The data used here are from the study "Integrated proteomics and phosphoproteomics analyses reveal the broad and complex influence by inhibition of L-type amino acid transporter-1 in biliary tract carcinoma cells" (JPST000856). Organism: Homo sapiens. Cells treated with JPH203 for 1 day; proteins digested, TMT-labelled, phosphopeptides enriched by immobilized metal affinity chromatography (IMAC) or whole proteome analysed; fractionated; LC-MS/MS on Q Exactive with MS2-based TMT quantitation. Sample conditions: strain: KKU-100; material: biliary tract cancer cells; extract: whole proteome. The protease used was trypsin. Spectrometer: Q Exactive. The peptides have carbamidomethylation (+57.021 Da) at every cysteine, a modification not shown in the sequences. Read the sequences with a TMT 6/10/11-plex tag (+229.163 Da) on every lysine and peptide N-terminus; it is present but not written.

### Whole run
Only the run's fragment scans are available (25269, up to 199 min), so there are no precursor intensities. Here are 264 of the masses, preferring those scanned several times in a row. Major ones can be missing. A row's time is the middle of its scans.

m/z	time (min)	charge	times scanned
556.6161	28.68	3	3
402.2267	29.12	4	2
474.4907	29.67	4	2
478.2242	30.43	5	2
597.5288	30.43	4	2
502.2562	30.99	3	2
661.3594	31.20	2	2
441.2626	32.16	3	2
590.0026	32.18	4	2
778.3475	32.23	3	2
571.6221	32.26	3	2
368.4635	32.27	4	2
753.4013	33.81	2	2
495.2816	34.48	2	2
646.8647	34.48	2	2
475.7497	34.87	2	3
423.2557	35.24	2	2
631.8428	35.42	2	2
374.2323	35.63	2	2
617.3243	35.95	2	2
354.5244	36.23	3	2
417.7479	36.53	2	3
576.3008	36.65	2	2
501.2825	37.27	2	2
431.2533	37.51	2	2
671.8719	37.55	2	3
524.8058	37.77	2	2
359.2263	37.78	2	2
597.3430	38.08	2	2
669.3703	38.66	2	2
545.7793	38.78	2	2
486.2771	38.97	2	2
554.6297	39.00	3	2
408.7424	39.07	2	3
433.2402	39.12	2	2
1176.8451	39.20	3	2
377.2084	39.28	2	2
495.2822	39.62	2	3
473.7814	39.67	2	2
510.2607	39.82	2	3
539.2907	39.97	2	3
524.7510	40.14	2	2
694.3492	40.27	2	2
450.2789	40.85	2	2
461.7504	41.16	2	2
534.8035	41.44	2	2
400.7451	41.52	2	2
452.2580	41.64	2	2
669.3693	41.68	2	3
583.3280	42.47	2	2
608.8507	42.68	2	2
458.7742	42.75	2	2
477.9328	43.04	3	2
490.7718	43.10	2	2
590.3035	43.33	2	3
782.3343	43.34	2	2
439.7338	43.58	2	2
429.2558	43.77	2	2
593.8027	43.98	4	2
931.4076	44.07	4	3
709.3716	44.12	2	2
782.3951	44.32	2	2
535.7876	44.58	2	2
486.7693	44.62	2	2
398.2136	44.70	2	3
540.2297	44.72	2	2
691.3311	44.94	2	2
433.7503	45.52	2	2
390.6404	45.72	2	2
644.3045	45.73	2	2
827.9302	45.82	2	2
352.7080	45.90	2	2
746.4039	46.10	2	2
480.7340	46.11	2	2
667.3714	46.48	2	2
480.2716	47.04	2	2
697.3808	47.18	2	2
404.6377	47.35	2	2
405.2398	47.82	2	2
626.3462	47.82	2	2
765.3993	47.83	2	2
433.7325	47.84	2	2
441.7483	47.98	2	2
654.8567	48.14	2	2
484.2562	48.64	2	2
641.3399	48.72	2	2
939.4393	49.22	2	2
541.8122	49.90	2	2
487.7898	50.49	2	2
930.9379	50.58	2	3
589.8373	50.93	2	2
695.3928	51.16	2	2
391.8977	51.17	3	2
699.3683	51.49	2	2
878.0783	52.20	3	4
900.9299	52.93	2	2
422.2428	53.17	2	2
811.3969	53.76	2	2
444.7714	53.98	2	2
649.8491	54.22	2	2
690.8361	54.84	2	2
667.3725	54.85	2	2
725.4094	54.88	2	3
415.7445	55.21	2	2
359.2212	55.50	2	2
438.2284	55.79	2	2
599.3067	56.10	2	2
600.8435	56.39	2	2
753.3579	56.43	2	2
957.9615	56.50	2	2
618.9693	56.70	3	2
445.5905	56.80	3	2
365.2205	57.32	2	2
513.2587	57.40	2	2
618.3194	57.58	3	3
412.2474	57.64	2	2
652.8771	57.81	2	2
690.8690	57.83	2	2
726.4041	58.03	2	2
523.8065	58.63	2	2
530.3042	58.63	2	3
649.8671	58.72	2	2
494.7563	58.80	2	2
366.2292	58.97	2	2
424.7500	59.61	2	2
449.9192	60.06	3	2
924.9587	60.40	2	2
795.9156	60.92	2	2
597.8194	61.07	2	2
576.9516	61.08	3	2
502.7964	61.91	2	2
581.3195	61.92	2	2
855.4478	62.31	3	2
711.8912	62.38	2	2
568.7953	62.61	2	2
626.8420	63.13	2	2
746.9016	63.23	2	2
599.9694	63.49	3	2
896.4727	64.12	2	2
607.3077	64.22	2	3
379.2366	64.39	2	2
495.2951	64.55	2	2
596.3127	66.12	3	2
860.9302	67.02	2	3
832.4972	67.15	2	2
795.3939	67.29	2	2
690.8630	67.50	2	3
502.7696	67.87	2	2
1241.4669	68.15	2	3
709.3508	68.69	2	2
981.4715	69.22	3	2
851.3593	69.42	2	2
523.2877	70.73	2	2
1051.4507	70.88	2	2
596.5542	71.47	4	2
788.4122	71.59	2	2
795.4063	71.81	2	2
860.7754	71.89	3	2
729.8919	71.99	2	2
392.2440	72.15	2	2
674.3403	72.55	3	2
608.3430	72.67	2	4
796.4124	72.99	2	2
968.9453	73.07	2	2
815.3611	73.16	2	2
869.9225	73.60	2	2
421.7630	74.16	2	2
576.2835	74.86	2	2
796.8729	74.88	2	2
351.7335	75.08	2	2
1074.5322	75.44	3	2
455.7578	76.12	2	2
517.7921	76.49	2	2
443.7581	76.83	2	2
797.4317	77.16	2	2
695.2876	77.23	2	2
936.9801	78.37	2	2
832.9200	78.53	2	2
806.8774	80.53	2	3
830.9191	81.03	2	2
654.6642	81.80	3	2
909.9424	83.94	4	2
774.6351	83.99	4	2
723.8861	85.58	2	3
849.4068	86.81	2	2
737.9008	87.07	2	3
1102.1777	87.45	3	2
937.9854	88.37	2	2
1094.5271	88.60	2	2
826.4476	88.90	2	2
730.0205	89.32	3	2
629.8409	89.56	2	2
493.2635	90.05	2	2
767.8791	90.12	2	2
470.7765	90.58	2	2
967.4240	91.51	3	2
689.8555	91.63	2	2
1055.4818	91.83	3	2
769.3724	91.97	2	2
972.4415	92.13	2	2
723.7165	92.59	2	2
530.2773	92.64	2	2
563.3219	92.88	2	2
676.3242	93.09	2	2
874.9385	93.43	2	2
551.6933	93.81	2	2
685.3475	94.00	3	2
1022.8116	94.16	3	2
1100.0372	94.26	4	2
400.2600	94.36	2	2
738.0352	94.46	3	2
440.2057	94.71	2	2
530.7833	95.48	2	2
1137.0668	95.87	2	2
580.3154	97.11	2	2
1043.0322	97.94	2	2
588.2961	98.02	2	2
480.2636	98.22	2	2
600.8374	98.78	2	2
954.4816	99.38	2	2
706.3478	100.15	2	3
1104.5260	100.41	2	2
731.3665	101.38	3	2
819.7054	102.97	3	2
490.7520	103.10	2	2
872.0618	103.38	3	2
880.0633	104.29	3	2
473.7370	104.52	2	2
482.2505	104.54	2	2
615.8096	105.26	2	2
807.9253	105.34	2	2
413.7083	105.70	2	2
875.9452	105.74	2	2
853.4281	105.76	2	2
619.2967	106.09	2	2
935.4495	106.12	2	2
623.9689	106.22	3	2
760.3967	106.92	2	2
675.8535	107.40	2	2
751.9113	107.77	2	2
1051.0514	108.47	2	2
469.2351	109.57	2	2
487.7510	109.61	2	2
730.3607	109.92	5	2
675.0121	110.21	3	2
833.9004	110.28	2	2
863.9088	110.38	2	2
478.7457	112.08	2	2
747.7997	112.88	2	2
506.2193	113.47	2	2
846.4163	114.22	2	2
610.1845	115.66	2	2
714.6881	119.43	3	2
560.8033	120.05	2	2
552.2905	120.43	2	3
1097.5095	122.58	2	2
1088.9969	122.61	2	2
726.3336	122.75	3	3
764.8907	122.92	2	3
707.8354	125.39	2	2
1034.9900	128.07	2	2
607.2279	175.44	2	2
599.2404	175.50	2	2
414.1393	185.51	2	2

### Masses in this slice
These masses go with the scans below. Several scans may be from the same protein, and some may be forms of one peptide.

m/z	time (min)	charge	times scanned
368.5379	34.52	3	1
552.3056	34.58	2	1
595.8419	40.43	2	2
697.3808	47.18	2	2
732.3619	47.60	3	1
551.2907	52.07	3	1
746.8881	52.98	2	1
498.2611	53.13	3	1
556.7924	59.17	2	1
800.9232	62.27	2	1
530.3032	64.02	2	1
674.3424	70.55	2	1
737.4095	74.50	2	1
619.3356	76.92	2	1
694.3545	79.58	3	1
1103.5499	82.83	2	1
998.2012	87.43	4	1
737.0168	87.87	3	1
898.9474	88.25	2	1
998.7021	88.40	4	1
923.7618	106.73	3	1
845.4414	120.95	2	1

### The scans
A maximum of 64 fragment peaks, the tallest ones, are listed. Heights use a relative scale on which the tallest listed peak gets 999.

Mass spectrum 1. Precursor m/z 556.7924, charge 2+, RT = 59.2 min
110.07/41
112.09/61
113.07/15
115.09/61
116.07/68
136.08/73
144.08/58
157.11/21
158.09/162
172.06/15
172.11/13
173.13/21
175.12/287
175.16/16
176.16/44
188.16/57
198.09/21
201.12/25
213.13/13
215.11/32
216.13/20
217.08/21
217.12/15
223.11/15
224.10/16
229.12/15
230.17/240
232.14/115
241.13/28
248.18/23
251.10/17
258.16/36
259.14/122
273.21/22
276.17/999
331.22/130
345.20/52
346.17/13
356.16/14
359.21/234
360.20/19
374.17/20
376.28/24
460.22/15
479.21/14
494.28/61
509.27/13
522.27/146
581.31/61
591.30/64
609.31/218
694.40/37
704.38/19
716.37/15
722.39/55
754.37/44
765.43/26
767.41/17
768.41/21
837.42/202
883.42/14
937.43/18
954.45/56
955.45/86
Proposed sequence: EYSLDTR (0.99)
From: Superkiller complex protein 8 (SKIC8, Q9GZS3)
What each peak is: 276.17 y2+; 175.12 y1+; 230.17 cleaved tag; 359.21 b1+; 609.31 b3+; 837.42 b5+; 158.09 y1-NH3+; 522.27 b2+; 331.22 a1+; 259.14 y2-NH3+; 136.08 Y immonium; 591.30 b3-H2O+; 581.31 a3+; 112.09 R-NH3 immonium; 494.28 a2+; 722.39 b4+; 754.37 y6+; 694.40 a4+; 258.16 y2-H2O+; 201.12 internal SL; 173.13 internal SL-CO; 157.11 y1-H2O+; 217.08 internal DT; 374.17 y3-NH3+; 704.38 b4-H2O+; 251.10 internal YS; 223.11 internal YS-CO; 229.12 internal LD; 479.21 internal YSLD

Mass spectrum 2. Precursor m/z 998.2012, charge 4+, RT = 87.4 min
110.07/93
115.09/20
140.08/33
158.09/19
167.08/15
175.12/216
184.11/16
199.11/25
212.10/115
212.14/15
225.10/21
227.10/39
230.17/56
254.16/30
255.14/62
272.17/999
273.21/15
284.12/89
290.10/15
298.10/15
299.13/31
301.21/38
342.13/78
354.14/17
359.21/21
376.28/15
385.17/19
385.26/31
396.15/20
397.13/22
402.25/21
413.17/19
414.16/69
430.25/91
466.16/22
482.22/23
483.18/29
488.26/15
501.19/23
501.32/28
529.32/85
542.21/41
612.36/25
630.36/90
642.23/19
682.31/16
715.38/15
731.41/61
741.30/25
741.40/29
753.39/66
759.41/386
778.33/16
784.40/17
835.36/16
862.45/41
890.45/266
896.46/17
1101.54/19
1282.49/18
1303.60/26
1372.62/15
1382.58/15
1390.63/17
Proposed sequence: AEVTEMPNSDSLPEDAEVHCDSAAVSHEPTPADPR (0.90)
From: Protein NOXP20 (FAM114A1, Q8IWE2)
What each peak is: 272.17 y2+; 759.41 b5+; 890.45 b6+; 175.12 y1+; 212.10 internal PN; 110.07 H immonium; 430.25 b2+; 630.36 b4+; 284.12 internal PAD; 529.32 b3+; 342.13 internal PED; 414.16 internal PNSD; 753.39 y7+; 255.14 y2-NH3+; 731.41 a5+; 230.17 cleaved tag; 862.45 a6+; 542.21 internal PEDAE; 227.10 internal PE; 301.21 b1+; 299.13 internal PNS; 254.16 y2-H2O+; 741.40 b5-H2O+; 501.32 a3+; 1303.60 b10+; 199.11 internal PT; 612.36 b4-H2O+; 501.19 internal PNSDS; 482.22 internal PTPAD; 225.10 internal SH; 402.25 a2+; 1101.54 b8+; 385.17 internal TPAD; 158.09 y1-NH3+; 413.17 internal PEDA; 354.14 internal SHE; 1390.63 b11+; 184.11 internal PN-CO; 273.21 a1+; 298.10 internal HC; 1372.62 b11-H2O+; 290.10 internal SDS

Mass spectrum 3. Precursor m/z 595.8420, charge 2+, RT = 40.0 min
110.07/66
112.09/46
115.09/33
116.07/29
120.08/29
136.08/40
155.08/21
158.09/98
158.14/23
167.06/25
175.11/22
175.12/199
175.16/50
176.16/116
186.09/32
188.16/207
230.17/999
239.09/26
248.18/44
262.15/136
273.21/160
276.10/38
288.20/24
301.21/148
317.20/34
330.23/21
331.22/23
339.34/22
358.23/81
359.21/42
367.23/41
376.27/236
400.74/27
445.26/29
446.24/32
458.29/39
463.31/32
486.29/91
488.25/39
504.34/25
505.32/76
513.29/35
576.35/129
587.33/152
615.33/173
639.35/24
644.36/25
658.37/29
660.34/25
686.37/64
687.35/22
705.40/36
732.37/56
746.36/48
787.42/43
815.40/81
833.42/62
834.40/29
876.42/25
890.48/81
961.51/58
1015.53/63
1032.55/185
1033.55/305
Proposed sequence: AGQEAEK (0.98)
From: Cyclin-dependent kinase 13 (CDK13, Q14004)
What each peak is: 230.17 cleaved tag; 376.27 y1+; 615.33 b4+; 273.21 a1+; 587.33 parent-NH3++; 301.21 b1+; 576.35 y3+; 486.29 b3+; 358.23 b2+; 815.40 b6+; 890.48 y6+; 505.32 y2+; 686.37 b5+; 787.42 a6+; 458.29 a3+; 705.40 y4+; 658.37 a5+; 330.23 a2+

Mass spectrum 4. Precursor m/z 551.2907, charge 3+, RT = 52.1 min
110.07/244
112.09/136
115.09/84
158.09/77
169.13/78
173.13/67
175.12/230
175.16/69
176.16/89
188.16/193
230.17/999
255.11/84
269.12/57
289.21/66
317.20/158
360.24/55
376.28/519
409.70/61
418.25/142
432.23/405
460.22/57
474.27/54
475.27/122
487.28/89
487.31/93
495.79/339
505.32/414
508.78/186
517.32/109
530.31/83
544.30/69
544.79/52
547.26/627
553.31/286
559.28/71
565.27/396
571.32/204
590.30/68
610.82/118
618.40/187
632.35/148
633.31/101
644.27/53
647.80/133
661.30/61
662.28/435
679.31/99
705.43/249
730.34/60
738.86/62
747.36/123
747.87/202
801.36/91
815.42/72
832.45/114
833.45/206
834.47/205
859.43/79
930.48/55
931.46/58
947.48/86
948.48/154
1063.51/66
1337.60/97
Proposed sequence: SDDN[Deamidated]RESLEK (0.99)
From: UMP-CMP kinase (CMPK1, P30085)
What each peak is: 230.17 cleaved tag; 547.26 b3+; 376.28 y1+; 662.28 b4+; 505.32 y2+; 432.23 b2+; 565.27 b8-H2O++; 495.79 y6++; 553.31 y7++; 705.43 y4+; 834.47 y5+; 618.40 y3+; 317.20 b1+; 112.09 R-NH3 immonium; 610.82 y8++; 487.31 y2-H2O+; 801.36 b5-NH3+; 487.28 y6-NH3++; 544.30 y7-H2O++; 289.21 a1+; 409.70 b5++; 644.27 b4-H2O+; 544.79 y7-NH3++

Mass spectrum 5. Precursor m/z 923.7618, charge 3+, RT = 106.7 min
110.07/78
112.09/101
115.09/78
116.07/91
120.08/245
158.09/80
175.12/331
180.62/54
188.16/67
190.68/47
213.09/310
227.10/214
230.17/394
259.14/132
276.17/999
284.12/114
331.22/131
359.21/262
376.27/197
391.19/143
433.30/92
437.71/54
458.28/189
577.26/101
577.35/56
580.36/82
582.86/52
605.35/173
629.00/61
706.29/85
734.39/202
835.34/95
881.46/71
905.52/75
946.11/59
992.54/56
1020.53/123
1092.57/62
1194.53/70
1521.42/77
Proposed sequence: EVFEFRPELVNDDDEEADDTR (0.99)
From: Zinc finger CCCH domain-containing protein 15 (ZC3H15, Q8WU90)
What each peak is: 276.17 y2+; 230.17 cleaved tag; 175.12 y1+; 359.21 b1+; 120.08 F immonium; 227.10 internal PE; 734.39 b4+; 458.28 b2+; 605.35 b3+; 391.19 y3+; 259.14 y2-NH3+; 331.22 a1+; 1020.53 b6-NH3+; 577.26 y5+; 112.09 R-NH3 immonium; 835.34 y7+; 706.29 y6+; 158.09 y1-NH3+; 881.46 b5+; 577.35 a3+

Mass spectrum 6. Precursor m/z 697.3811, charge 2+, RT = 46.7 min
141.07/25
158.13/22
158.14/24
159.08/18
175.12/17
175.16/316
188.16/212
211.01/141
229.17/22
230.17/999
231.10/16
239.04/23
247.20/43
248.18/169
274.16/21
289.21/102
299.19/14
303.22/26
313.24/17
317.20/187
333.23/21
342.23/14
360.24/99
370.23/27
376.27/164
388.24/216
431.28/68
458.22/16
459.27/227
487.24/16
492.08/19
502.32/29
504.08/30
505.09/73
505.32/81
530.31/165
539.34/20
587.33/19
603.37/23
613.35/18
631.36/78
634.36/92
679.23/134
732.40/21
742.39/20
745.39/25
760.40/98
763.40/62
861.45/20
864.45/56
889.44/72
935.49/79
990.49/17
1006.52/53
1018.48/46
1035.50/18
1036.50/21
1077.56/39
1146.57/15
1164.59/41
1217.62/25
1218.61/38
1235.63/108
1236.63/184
Proposed sequence: SAAATEEEK (0.99)
From: ATP-dependent RNA helicase DHX29 (DHX29, Q7Z478)
What each peak is: 230.17 cleaved tag; 459.27 b3+; 388.24 b2+; 317.20 b1+; 530.31 b4+; 376.27 y1+; 289.21 a1+; 360.24 a2+; 760.40 b6+; 634.36 y3+; 505.32 y2+; 935.49 y6+; 631.36 b5+; 889.44 b7+; 431.28 a3+; 763.40 y4+; 864.45 y5+; 1006.52 y7+; 1018.48 b8+; 1077.56 y8+; 502.32 a4+; 370.23 b2-H2O+; 745.39 y4-H2O+; 603.37 a5+; 732.40 a6+; 861.45 a7+; 742.39 b6-H2O+; 613.35 b5-H2O+; 990.49 a8+; 231.10 internal TE

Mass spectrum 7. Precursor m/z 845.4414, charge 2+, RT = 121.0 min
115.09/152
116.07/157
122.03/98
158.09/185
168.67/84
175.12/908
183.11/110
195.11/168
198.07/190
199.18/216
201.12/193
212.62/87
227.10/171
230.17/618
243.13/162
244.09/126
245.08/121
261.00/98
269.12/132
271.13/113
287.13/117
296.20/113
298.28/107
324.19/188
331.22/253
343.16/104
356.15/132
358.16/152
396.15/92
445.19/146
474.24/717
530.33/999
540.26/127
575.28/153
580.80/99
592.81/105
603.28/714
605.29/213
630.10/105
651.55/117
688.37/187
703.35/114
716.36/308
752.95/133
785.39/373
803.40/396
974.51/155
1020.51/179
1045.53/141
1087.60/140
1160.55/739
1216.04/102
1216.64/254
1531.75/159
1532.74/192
Proposed sequence: EDEISLEDLIER (0.99)
From: Zinc finger CCCH domain-containing protein 15 (ZC3H15, Q8WU90)
What each peak is: 530.33 y4+; 175.12 y1+; 1160.55 b8+; 474.24 b2+; 603.28 b3+; 230.17 cleaved tag; 803.40 b5+; 785.39 b5-H2O+; 716.36 b4+; 1216.64 y10+; 331.22 a1+; 201.12 internal IS; 688.37 a4+; 158.09 y1-NH3+; 243.13 internal EI; 974.51 y8+; 575.28 a3+; 358.16 internal DEI; 445.19 internal DEIS; 1045.53 b7+; 1087.60 y9+; 245.08 internal DE; 287.13 y2-NH3+; 183.11 internal IS-H2O

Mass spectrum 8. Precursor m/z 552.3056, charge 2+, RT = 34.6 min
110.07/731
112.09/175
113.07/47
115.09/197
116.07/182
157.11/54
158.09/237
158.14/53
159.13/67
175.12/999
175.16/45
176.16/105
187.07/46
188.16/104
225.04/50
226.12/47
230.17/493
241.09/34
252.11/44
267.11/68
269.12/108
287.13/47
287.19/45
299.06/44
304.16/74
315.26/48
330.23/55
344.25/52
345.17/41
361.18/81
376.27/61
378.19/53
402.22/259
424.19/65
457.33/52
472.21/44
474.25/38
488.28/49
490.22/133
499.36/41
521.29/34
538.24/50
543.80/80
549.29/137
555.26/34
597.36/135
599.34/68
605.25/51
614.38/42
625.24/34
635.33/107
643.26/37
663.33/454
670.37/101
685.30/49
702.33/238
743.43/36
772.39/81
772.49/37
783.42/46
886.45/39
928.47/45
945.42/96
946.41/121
Proposed sequence: LRDEGER (0.98)
From: Nesprin-2 (SYNE2, Q8WXH0)
What each peak is: 175.12 y1+; 230.17 cleaved tag; 158.09 y1-NH3+; 112.09 R-NH3 immonium; 597.36 b3-NH3+; 490.22 y4+; 361.18 y3+; 543.80 parent-NH3++; 304.16 y2+; 157.11 y1-H2O+; 605.25 y5+; 315.26 a1+; 287.13 y2-NH3+; 783.42 b5-NH3+; 472.21 y4-H2O+; 614.38 b3+; 499.36 b2+; 743.43 b4+
Likely also present: GDFNHER (2+, m/z 552.27): 402.22 b2+; 549.29 b3+; 555.26 y4+; 663.33 b4+; 702.33 y5+

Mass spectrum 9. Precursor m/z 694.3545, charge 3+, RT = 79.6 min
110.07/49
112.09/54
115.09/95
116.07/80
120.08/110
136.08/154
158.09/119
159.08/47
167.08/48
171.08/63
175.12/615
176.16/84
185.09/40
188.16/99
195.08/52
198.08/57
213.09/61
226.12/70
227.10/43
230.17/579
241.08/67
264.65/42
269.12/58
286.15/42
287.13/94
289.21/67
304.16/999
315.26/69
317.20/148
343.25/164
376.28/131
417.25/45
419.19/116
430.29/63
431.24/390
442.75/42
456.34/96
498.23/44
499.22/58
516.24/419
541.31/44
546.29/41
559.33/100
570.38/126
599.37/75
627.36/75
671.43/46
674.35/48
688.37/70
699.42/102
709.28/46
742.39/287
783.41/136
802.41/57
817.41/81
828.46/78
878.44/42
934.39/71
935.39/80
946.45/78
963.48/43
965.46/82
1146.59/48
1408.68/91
Proposed sequence: SLEEEEKFDPN[Deamidated]ER (0.99)
From: ATP-dependent RNA helicase DHX29 (DHX29, Q7Z478)
What each peak is: 304.16 y2+; 175.12 y1+; 230.17 cleaved tag; 516.24 y4+; 317.20 b1+; 783.41 b9++; 158.09 y1-NH3+; 419.19 y3+; 120.08 F immonium; 559.33 b3+; 287.13 y2-NH3+; 817.41 b5+; 946.45 b6+; 688.37 b4+; 289.21 a1+; 430.29 b2+; 213.09 internal DP; 499.22 y4-NH3+; 112.09 R-NH3 immonium; 498.23 y4-H2O+; 286.15 y2-H2O+; 185.09 internal DP-CO

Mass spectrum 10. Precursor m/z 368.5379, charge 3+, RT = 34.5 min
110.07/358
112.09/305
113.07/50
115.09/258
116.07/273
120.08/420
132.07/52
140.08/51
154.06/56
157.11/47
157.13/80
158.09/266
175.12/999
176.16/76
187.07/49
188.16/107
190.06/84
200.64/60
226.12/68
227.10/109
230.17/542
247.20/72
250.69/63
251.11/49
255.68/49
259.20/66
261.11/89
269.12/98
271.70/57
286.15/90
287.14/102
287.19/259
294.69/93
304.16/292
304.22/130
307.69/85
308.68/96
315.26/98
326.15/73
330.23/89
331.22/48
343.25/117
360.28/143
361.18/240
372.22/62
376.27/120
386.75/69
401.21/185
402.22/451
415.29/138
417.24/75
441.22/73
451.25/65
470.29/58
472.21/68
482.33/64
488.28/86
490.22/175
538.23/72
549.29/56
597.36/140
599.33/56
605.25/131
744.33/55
Same neutral mass as scan 8, at another charge and at about the same time. The peaks in common include scan 8's y1+, y2+, y3+, y4+ and y5+.
Proposed sequence: LRDEGER (0.99)
From: Nesprin-2 (SYNE2, Q8WXH0)
What each peak is: 175.12 y1+; 230.17 cleaved tag; 112.09 R-NH3 immonium; 304.16 y2+; 158.09 y1-NH3+; 361.18 y3+; 490.22 y4+; 597.36 b3-NH3+; 605.25 y5+; 343.25 b1+; 287.14 y2-NH3+; 315.26 a1+; 286.15 y2-H2O+; 307.69 b3++; 472.21 y4-H2O+; 482.33 b2-NH3+; 372.22 b4++; 744.33 y6-NH3+; 157.11 y1-H2O+

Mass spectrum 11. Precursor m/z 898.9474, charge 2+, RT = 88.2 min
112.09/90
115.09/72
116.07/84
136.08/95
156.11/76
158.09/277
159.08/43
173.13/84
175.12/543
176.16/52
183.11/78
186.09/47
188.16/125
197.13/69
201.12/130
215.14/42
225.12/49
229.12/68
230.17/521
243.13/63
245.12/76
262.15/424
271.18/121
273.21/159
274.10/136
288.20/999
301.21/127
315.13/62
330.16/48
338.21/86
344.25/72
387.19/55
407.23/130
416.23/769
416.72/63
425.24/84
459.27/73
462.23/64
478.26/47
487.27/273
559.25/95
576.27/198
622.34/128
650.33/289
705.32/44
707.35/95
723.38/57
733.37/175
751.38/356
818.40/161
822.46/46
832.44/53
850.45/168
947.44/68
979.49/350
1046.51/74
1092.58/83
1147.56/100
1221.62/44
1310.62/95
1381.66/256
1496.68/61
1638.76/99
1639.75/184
Proposed sequence: ADAYTVELENAESR (0.99)
From: Nesprin-2 (SYNE2, Q8WXH0)
What each peak is: 416.23 b2+; 175.12 y1+; 230.17 cleaved tag; 262.15 y2+; 751.38 b5+; 979.49 b7+; 650.33 b4+; 158.09 y1-NH3+; 487.27 b3+; 1381.66 y12+; 576.27 y5+; 733.37 b5-H2O+; 850.45 b6+; 818.40 y7+; 273.21 a1+; 201.12 internal TV; 622.34 a4+; 301.21 b1+; 1147.56 y10+; 136.08 Y immonium; 1310.62 y11+; 559.25 y5-NH3+; 112.09 R-NH3 immonium; 173.13 internal TV-CO; 1092.58 b8+; 183.11 internal TV-H2O; 245.12 y2-NH3+; 1046.51 y9+; 459.27 a3+; 229.12 internal VE; 947.44 y8+; 462.23 y4+; 243.13 internal EL; 315.13 internal ENA; 1496.68 y13+; 723.38 a5+; 832.44 b6-H2O+; 225.12 internal EL-H2O; 330.16 internal TVE; 186.09 internal NA; 822.46 a6+; 1221.62 b9+; 705.32 y6+; 215.14 internal EL-CO

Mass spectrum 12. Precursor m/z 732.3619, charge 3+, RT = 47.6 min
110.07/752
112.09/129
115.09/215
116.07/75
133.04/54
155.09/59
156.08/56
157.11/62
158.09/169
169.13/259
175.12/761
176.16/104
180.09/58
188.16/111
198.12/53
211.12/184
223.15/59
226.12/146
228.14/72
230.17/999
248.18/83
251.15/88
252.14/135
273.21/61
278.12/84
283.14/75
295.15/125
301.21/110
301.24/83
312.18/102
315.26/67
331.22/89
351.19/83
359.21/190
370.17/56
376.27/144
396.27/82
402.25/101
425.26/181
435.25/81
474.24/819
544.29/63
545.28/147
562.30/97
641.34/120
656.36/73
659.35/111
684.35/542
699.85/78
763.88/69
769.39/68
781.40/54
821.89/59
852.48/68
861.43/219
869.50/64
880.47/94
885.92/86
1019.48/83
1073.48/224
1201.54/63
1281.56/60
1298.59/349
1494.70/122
Proposed sequence: EDARPVPQGSCQSELHR (0.90)
From: Insulin-like growth factor-binding protein 4 (IGFBP4, P22692)
What each peak is: 230.17 cleaved tag; 474.24 b2+; 175.12 y1+; 110.07 H immonium; 684.35 b4-NH3+; 1298.59 y11+; 1073.48 y9+; 861.43 y15++; 359.21 b1+; 425.26 y3+; 158.09 y1-NH3+; 545.28 b3+; 226.12 internal PQ; 112.09 R-NH3 immonium; 295.15 y2-NH3+; 1494.70 y13+; 641.34 y5+; 312.18 y2+; 880.47 b6-NH3+; 331.22 a1+; 251.15 internal LH; 885.92 b14++; 351.19 b4++; 283.14 internal PQG; 228.14 internal AR; 769.39 y6+; 1201.54 y10+; 157.11 y1-H2O+; 1281.56 y11-NH3+; 223.15 internal LH-CO; 370.17 internal PQGS; 133.04 C(cam) immonium; 781.40 b5-NH3+; 198.12 internal PQ-CO

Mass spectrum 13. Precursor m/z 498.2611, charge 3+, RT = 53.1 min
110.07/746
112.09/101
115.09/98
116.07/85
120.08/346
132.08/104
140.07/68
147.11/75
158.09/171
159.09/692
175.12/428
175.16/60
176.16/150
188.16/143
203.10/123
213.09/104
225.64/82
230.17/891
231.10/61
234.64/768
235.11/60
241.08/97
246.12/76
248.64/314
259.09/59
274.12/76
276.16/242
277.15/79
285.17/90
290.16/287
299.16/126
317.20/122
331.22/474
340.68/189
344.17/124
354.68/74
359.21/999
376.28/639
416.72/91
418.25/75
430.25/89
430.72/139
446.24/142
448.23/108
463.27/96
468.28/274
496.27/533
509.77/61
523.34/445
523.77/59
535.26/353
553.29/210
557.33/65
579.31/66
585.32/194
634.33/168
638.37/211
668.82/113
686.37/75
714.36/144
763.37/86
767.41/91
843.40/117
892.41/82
Proposed sequence: EHTEEDFK (0.99)
From: Large ribosomal subunit protein mL48 (MRPL48, Q96GC5)
What each peak is: 359.21 b1+; 230.17 cleaved tag; 110.07 H immonium; 376.28 y1+; 496.27 b2+; 331.22 a1+; 523.34 y2+; 120.08 F immonium; 248.64 b2++; 290.16 b3-H2O++; 468.28 a2+; 638.37 y3+; 299.16 b3++; 203.10 internal TE-CO; 213.09 internal TE-H2O; 241.08 internal EE-H2O; 767.41 y4+; 354.68 b4-H2O++; 579.31 b3-H2O+; 231.10 internal TE; 259.09 internal EE

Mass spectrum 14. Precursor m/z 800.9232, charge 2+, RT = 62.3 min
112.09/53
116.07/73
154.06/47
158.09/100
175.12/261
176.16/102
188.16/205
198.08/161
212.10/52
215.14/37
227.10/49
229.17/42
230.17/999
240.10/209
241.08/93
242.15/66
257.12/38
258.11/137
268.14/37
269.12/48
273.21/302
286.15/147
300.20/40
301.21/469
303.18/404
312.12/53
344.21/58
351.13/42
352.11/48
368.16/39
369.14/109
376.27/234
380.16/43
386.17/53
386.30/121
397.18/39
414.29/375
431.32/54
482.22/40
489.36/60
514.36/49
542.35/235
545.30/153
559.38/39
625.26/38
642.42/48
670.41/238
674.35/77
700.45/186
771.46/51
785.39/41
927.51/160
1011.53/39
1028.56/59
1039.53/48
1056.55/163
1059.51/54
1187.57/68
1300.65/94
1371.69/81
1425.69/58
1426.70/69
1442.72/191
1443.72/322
Proposed sequence: ALQQEQEIEQR (0.90)
From: Transcriptional repressor p66-alpha (GATAD2A, Q86YP4) (or a close relative)
What each peak is: 230.17 cleaved tag; 301.21 b1+; 303.18 y2+; 414.29 b2+; 273.21 a1+; 175.12 y1+; 670.41 b4+; 542.35 b3+; 240.10 internal QE-H2O; 1056.55 b7+; 927.51 b6+; 545.30 y4+; 286.15 y2-NH3+; 258.11 internal QE; 386.30 a2+; 158.09 y1-NH3+; 1300.65 y10+; 674.35 y5+; 1187.57 y9+; 242.15 internal LQ; 1028.56 a7+; 1059.51 y8+; 386.17 internal QQE; 112.09 R-NH3 immonium; 514.36 a3+; 1039.53 b7-NH3+; 642.42 a4+; 368.16 internal QQE-H2O; 257.12 internal QQ

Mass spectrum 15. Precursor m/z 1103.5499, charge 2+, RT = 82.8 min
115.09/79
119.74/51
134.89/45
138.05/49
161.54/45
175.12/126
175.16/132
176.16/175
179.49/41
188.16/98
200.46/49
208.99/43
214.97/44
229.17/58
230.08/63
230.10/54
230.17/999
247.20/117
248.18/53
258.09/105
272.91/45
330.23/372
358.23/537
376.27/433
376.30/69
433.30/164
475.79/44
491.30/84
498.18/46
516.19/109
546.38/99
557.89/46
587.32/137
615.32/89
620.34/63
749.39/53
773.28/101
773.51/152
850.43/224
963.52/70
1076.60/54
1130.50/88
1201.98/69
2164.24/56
Proposed sequence: QPCPSESDIITEEDK (0.99)
From: PC4 and SFRS1-interacting protein (PSIP1, O75475)
What each peak is: 230.17 cleaved tag; 358.23 b1+; 376.27 y1+; 330.23 a1+; 850.43 y5+; 587.32 a3+; 516.19 internal PSESD; 615.32 b3+; 1130.50 b8+; 491.30 y2+; 963.52 y6+; 620.34 y3+; 1076.60 y7+; 749.39 y4+

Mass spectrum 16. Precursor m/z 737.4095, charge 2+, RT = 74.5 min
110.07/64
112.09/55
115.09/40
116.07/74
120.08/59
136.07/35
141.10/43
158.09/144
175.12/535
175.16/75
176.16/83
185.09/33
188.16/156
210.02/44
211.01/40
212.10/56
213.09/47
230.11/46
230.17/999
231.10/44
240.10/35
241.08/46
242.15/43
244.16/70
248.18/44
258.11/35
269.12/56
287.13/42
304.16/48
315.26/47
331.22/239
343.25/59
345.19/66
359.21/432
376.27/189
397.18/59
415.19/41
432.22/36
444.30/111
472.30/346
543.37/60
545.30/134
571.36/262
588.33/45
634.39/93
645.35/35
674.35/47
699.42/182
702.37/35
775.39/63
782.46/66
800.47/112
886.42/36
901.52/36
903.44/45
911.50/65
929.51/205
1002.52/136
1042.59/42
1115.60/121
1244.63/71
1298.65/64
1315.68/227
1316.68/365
Proposed sequence: ELVQTEIQER (0.99)
From: Nesprin-2 (SYNE2, Q8WXH0)
What each peak is: 230.17 cleaved tag; 175.12 y1+; 359.21 b1+; 472.30 b2+; 571.36 b3+; 331.22 a1+; 929.51 b6+; 699.42 b4+; 158.09 y1-NH3+; 1002.52 y8+; 545.30 y4+; 1115.60 y9+; 800.47 b5+; 444.30 a2+; 782.46 b5-H2O+; 911.50 b6-H2O+; 775.39 y6+; 543.37 a3+; 212.10 internal QT-H2O; 112.09 R-NH3 immonium; 304.16 y2+; 213.09 internal TE-H2O; 674.35 y5+; 230.11 internal QT; 903.44 y7+; 231.10 internal TE; 242.15 internal IQ; 287.13 y2-NH3+; 1042.59 b7+; 415.19 y3-NH3+; 901.52 a6+; 886.42 y7-NH3+; 432.22 y3+; 258.11 internal QE; 240.10 internal QE-H2O

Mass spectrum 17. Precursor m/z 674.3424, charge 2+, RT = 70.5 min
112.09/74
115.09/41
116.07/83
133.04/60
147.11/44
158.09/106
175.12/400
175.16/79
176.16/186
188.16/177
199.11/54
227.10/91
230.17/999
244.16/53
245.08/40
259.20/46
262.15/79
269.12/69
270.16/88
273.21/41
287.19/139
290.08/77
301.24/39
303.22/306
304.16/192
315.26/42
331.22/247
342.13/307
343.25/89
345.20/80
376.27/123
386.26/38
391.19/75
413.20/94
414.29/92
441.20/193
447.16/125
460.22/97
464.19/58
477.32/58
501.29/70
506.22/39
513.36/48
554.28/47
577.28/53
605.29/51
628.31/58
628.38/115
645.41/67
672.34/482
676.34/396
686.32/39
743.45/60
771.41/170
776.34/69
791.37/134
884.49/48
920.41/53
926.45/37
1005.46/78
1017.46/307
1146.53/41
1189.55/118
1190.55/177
Proposed sequence: TPEDVICER (0.99)
From: Ankyrin repeat and LEM domain-containing protein 2 (ANKLE2, Q86XL3)
What each peak is: 230.17 cleaved tag; 672.34 b4+; 175.12 y1+; 676.34 y5+; 1017.46 y8+; 342.13 internal PED; 303.22 a1+; 331.22 b1+; 441.20 internal PEDV; 304.16 y2+; 771.41 b5+; 791.37 y6+; 447.16 y3-NH3+; 158.09 y1-NH3+; 112.09 R-NH3 immonium; 133.04 C(cam) immonium; 464.19 y3+; 577.28 y4+; 920.41 y7+; 884.49 b6+; 554.28 internal PEDVI

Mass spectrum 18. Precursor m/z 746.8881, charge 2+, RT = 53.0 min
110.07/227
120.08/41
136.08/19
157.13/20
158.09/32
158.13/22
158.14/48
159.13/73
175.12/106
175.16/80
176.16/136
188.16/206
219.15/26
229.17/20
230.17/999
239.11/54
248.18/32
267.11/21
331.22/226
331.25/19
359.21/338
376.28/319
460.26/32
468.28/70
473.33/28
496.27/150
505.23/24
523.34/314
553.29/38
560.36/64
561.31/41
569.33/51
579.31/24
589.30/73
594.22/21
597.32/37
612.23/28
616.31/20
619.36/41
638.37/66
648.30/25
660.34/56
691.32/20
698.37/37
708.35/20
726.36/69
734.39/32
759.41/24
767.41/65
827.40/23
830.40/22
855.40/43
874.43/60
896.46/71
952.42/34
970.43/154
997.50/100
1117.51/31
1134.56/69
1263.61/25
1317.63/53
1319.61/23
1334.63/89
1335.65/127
The same neutral mass as scan 13, in a different charge state and at about the same time. Recurring here: scan 13's b1+, b2+, y1+, y2+, y3+ and y4+.
Proposed sequence: EHTEEDFK (0.99)
From: Large ribosomal subunit protein mL48 (MRPL48, Q96GC5)
What each peak is: 230.17 cleaved tag; 359.21 b1+; 376.28 y1+; 523.34 y2+; 110.07 H immonium; 331.22 a1+; 970.43 b6+; 496.27 b2+; 997.50 y6+; 896.46 y5+; 468.28 a2+; 1134.56 y7+; 726.36 b4+; 638.37 y3+; 767.41 y4+; 239.11 internal HT; 569.33 a3+; 855.40 b5+; 120.08 F immonium; 698.37 a4+; 597.32 b3+; 952.42 b6-H2O+; 579.31 b3-H2O+; 827.40 a5+; 708.35 b4-H2O+

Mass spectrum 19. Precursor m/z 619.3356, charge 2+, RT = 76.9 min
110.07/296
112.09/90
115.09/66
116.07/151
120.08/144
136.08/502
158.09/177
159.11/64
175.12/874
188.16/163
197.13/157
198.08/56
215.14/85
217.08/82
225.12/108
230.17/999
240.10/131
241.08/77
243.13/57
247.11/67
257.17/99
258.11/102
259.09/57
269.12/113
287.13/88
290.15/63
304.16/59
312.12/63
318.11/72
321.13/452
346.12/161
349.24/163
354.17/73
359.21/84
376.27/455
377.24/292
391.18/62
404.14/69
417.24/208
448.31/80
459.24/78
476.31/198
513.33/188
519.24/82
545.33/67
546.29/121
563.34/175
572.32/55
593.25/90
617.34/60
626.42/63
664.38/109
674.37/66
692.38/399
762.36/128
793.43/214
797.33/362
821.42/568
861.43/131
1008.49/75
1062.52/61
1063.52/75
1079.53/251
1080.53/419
Proposed sequence: FVSEEIER (0.99)
From: Nesprin-2 (SYNE2, Q8WXH0)
What each peak is: 230.17 cleaved tag; 175.12 y1+; 821.42 b5+; 692.38 b4+; 377.24 b1+; 793.43 a5+; 417.24 y3+; 476.31 b2+; 158.09 y1-NH3+; 563.34 b3+; 349.24 a1+; 346.12 internal SEE; 120.08 F immonium; 861.43 y7+; 762.36 y6+; 546.29 y4+; 664.38 a4+; 112.09 R-NH3 immonium; 287.13 y2-NH3+; 448.31 a2+; 545.33 b3-H2O+; 674.37 b4-H2O+; 304.16 y2+

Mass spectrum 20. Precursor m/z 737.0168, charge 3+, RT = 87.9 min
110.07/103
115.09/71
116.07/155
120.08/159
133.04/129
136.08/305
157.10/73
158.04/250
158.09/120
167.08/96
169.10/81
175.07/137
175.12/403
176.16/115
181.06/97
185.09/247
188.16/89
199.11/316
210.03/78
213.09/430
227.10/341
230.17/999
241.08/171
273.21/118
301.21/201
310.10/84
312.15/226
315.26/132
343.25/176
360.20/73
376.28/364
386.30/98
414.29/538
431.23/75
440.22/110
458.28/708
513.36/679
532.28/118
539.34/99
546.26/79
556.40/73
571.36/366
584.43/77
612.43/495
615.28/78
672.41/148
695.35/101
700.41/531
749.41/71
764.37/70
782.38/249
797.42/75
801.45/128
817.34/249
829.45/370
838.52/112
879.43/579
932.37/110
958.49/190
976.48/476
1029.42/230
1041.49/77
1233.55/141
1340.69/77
Proposed sequence: IDLEEECDPPSYTAGQR (0.99)
From: Transcription factor IIIB 90 kDa subunit (BRF1, Q92994)
What each peak is: 230.17 cleaved tag; 458.28 b2+; 879.43 y8+; 700.41 b4+; 976.48 y9+; 175.12 y1+; 829.45 b5+; 571.36 b3+; 136.08 Y immonium; 782.38 y7+; 958.49 b6+; 343.25 b1+; 672.41 a4+; 1233.55 b8+; 315.26 a1+; 133.04 C(cam) immonium; 801.45 a5+; 158.09 y1-NH3+; 532.28 y5+; 440.22 y8++; 695.35 y6+; 546.26 y10++; 431.23 y4+; 360.20 y3+; 764.37 y7-H2O+

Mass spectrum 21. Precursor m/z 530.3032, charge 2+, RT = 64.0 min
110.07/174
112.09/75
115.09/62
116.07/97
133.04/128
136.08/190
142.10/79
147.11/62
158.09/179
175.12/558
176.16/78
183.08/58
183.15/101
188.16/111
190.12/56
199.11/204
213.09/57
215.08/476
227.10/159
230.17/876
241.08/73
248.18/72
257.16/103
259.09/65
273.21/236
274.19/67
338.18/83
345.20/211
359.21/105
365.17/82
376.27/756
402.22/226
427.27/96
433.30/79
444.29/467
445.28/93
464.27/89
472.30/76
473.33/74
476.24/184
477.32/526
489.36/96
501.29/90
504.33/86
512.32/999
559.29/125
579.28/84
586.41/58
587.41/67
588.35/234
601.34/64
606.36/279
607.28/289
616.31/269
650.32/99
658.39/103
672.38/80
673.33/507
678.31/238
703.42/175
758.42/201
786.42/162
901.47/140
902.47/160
Proposed sequence: GDVDGLVR (0.99)
From: Nesprin-2 (SYNE2, Q8WXH0)
What each peak is: 230.17 cleaved tag; 175.12 y1+; 673.33 b5+; 444.29 y4+; 616.31 b4+; 402.22 b2+; 758.42 a6+; 158.09 y1-NH3+; 786.42 b6+; 658.39 y6+; 257.16 y2-NH3+; 427.27 y4-NH3+; 501.29 b3+; 112.09 R-NH3 immonium; 274.19 y2+

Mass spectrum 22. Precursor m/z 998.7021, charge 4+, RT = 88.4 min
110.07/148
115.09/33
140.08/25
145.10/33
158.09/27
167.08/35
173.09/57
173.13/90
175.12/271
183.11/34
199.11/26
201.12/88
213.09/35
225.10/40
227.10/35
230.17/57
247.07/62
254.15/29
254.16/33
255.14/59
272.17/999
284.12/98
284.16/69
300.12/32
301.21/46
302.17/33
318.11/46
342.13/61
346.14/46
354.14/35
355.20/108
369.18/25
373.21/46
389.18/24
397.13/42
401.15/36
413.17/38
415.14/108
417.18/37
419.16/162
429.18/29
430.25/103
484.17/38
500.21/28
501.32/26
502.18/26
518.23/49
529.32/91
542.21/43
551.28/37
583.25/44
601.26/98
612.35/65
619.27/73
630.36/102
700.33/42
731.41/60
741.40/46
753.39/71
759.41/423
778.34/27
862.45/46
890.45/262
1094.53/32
Proposed sequence: AEVTEMPN[Deamidated]SDSLPEDAEVHCDSAAVSHEPTPADPR via the M+1 peak (0.65); alternatively AEVTEMPNSDSLPEDAEVHCDSAAVSHEPTPADPR via the M+2 peak (0.20)
Either deamidation, or the instrument picked a heavier isotope.
From: Protein NOXP20 (FAM114A1, Q8IWE2)
What each peak is for the leading candidate: 272.17 y2+; 759.41 b5+; 175.12 y1+; 890.45 b6+; 110.07 H immonium; 415.14 internal PN[Deamidated]SD; 430.25 b2+; 630.36 b4+; 284.12 internal PAD; 529.32 b3+; 173.13 internal VT-CO; 201.12 internal VT; 753.39 y7+; 612.35 b4-H2O+; 342.13 internal PED; 731.41 a5+; 255.14 y2-NH3+; 230.17 cleaved tag; 741.40 b5-H2O+; 862.45 a6+; 301.21 b1+; 542.21 internal PEDAE; 225.10 internal SH; 413.17 internal PEDA; 213.09 internal PN[Deamidated]; 227.10 internal PE; 354.14 internal SHE; 183.11 internal VT-H2O; 254.16 y2-H2O+; 300.12 internal PN[Deamidated]S; 158.09 y1-NH3+; 501.32 a3+; 199.11 internal PT; 502.18 internal PN[Deamidated]SDS

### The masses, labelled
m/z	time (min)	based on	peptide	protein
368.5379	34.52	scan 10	LRDEGER	SYNE2
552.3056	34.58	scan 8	LRDEGER	SYNE2
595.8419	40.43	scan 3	AGQEAEK	CDK13
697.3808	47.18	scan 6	SAAATEEEK	DHX29
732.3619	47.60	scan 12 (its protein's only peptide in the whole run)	EDARPVPQGSCQSELHR	IGFBP4 (rests on one peptide)
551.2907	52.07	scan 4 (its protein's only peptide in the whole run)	SDDN[Deamidated]RESLEK	CMPK1 (rests on one peptide)
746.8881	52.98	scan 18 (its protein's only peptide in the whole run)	EHTEEDFK	MRPL48 (rests on one peptide)
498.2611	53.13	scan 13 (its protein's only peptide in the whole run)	EHTEEDFK	MRPL48 (rests on one peptide)
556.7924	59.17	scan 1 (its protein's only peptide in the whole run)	EYSLDTR	SKIC8 (rests on one peptide)
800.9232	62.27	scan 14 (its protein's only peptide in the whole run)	ALQQEQEIEQR	GATAD2A (or a close relative) (rests on one peptide)
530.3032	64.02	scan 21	GDVDGLVR	SYNE2
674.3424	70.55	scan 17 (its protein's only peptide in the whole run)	TPEDVICER	ANKLE2 (rests on one peptide)
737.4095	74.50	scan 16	ELVQTEIQER	SYNE2
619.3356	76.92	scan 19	FVSEEIER	SYNE2
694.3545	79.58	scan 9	SLEEEEKFDPN[Deamidated]ER	DHX29
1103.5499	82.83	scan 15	QPCPSESDIITEEDK	PSIP1
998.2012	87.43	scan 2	AEVTEMPNSDSLPEDAEVHCDSAAVSHEPTPADPR	FAM114A1
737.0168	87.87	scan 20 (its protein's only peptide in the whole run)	IDLEEECDPPSYTAGQR	BRF1 (rests on one peptide)
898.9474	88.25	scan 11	ADAYTVELENAESR	SYNE2
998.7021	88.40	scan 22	AEVTEMPN[Deamidated]SDSLPEDAEVHCDSAAVSHEPTPADPR via the M+1 peak (uncertain)	FAM114A1
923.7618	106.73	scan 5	EVFEFRPELVNDDDEEADDTR	ZC3H15
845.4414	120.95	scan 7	EDEISLEDLIER	ZC3H15

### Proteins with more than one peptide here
- Scans 5 and 7: 2 peptides of Zinc finger CCCH domain-containing protein 15 (ZC3H15, Q8WU90). These scans cover residues 227-238 and 293-313 of its 426 residues.
- Scans 6 and 9: 2 peptides of ATP-dependent RNA helicase DHX29 (DHX29, Q7Z478). These scans cover residues 251-263 and 347-355 of its 1369 residues.
- Scans 8, 10, 11, 16, 19 and 21: 5 peptides of Nesprin-2 (SYNE2, Q8WXH0). These scans cover residues 3473-3480, 3576-3585, 4675-4688, 4692-4698 and 5693-5700 of its 6885 residues.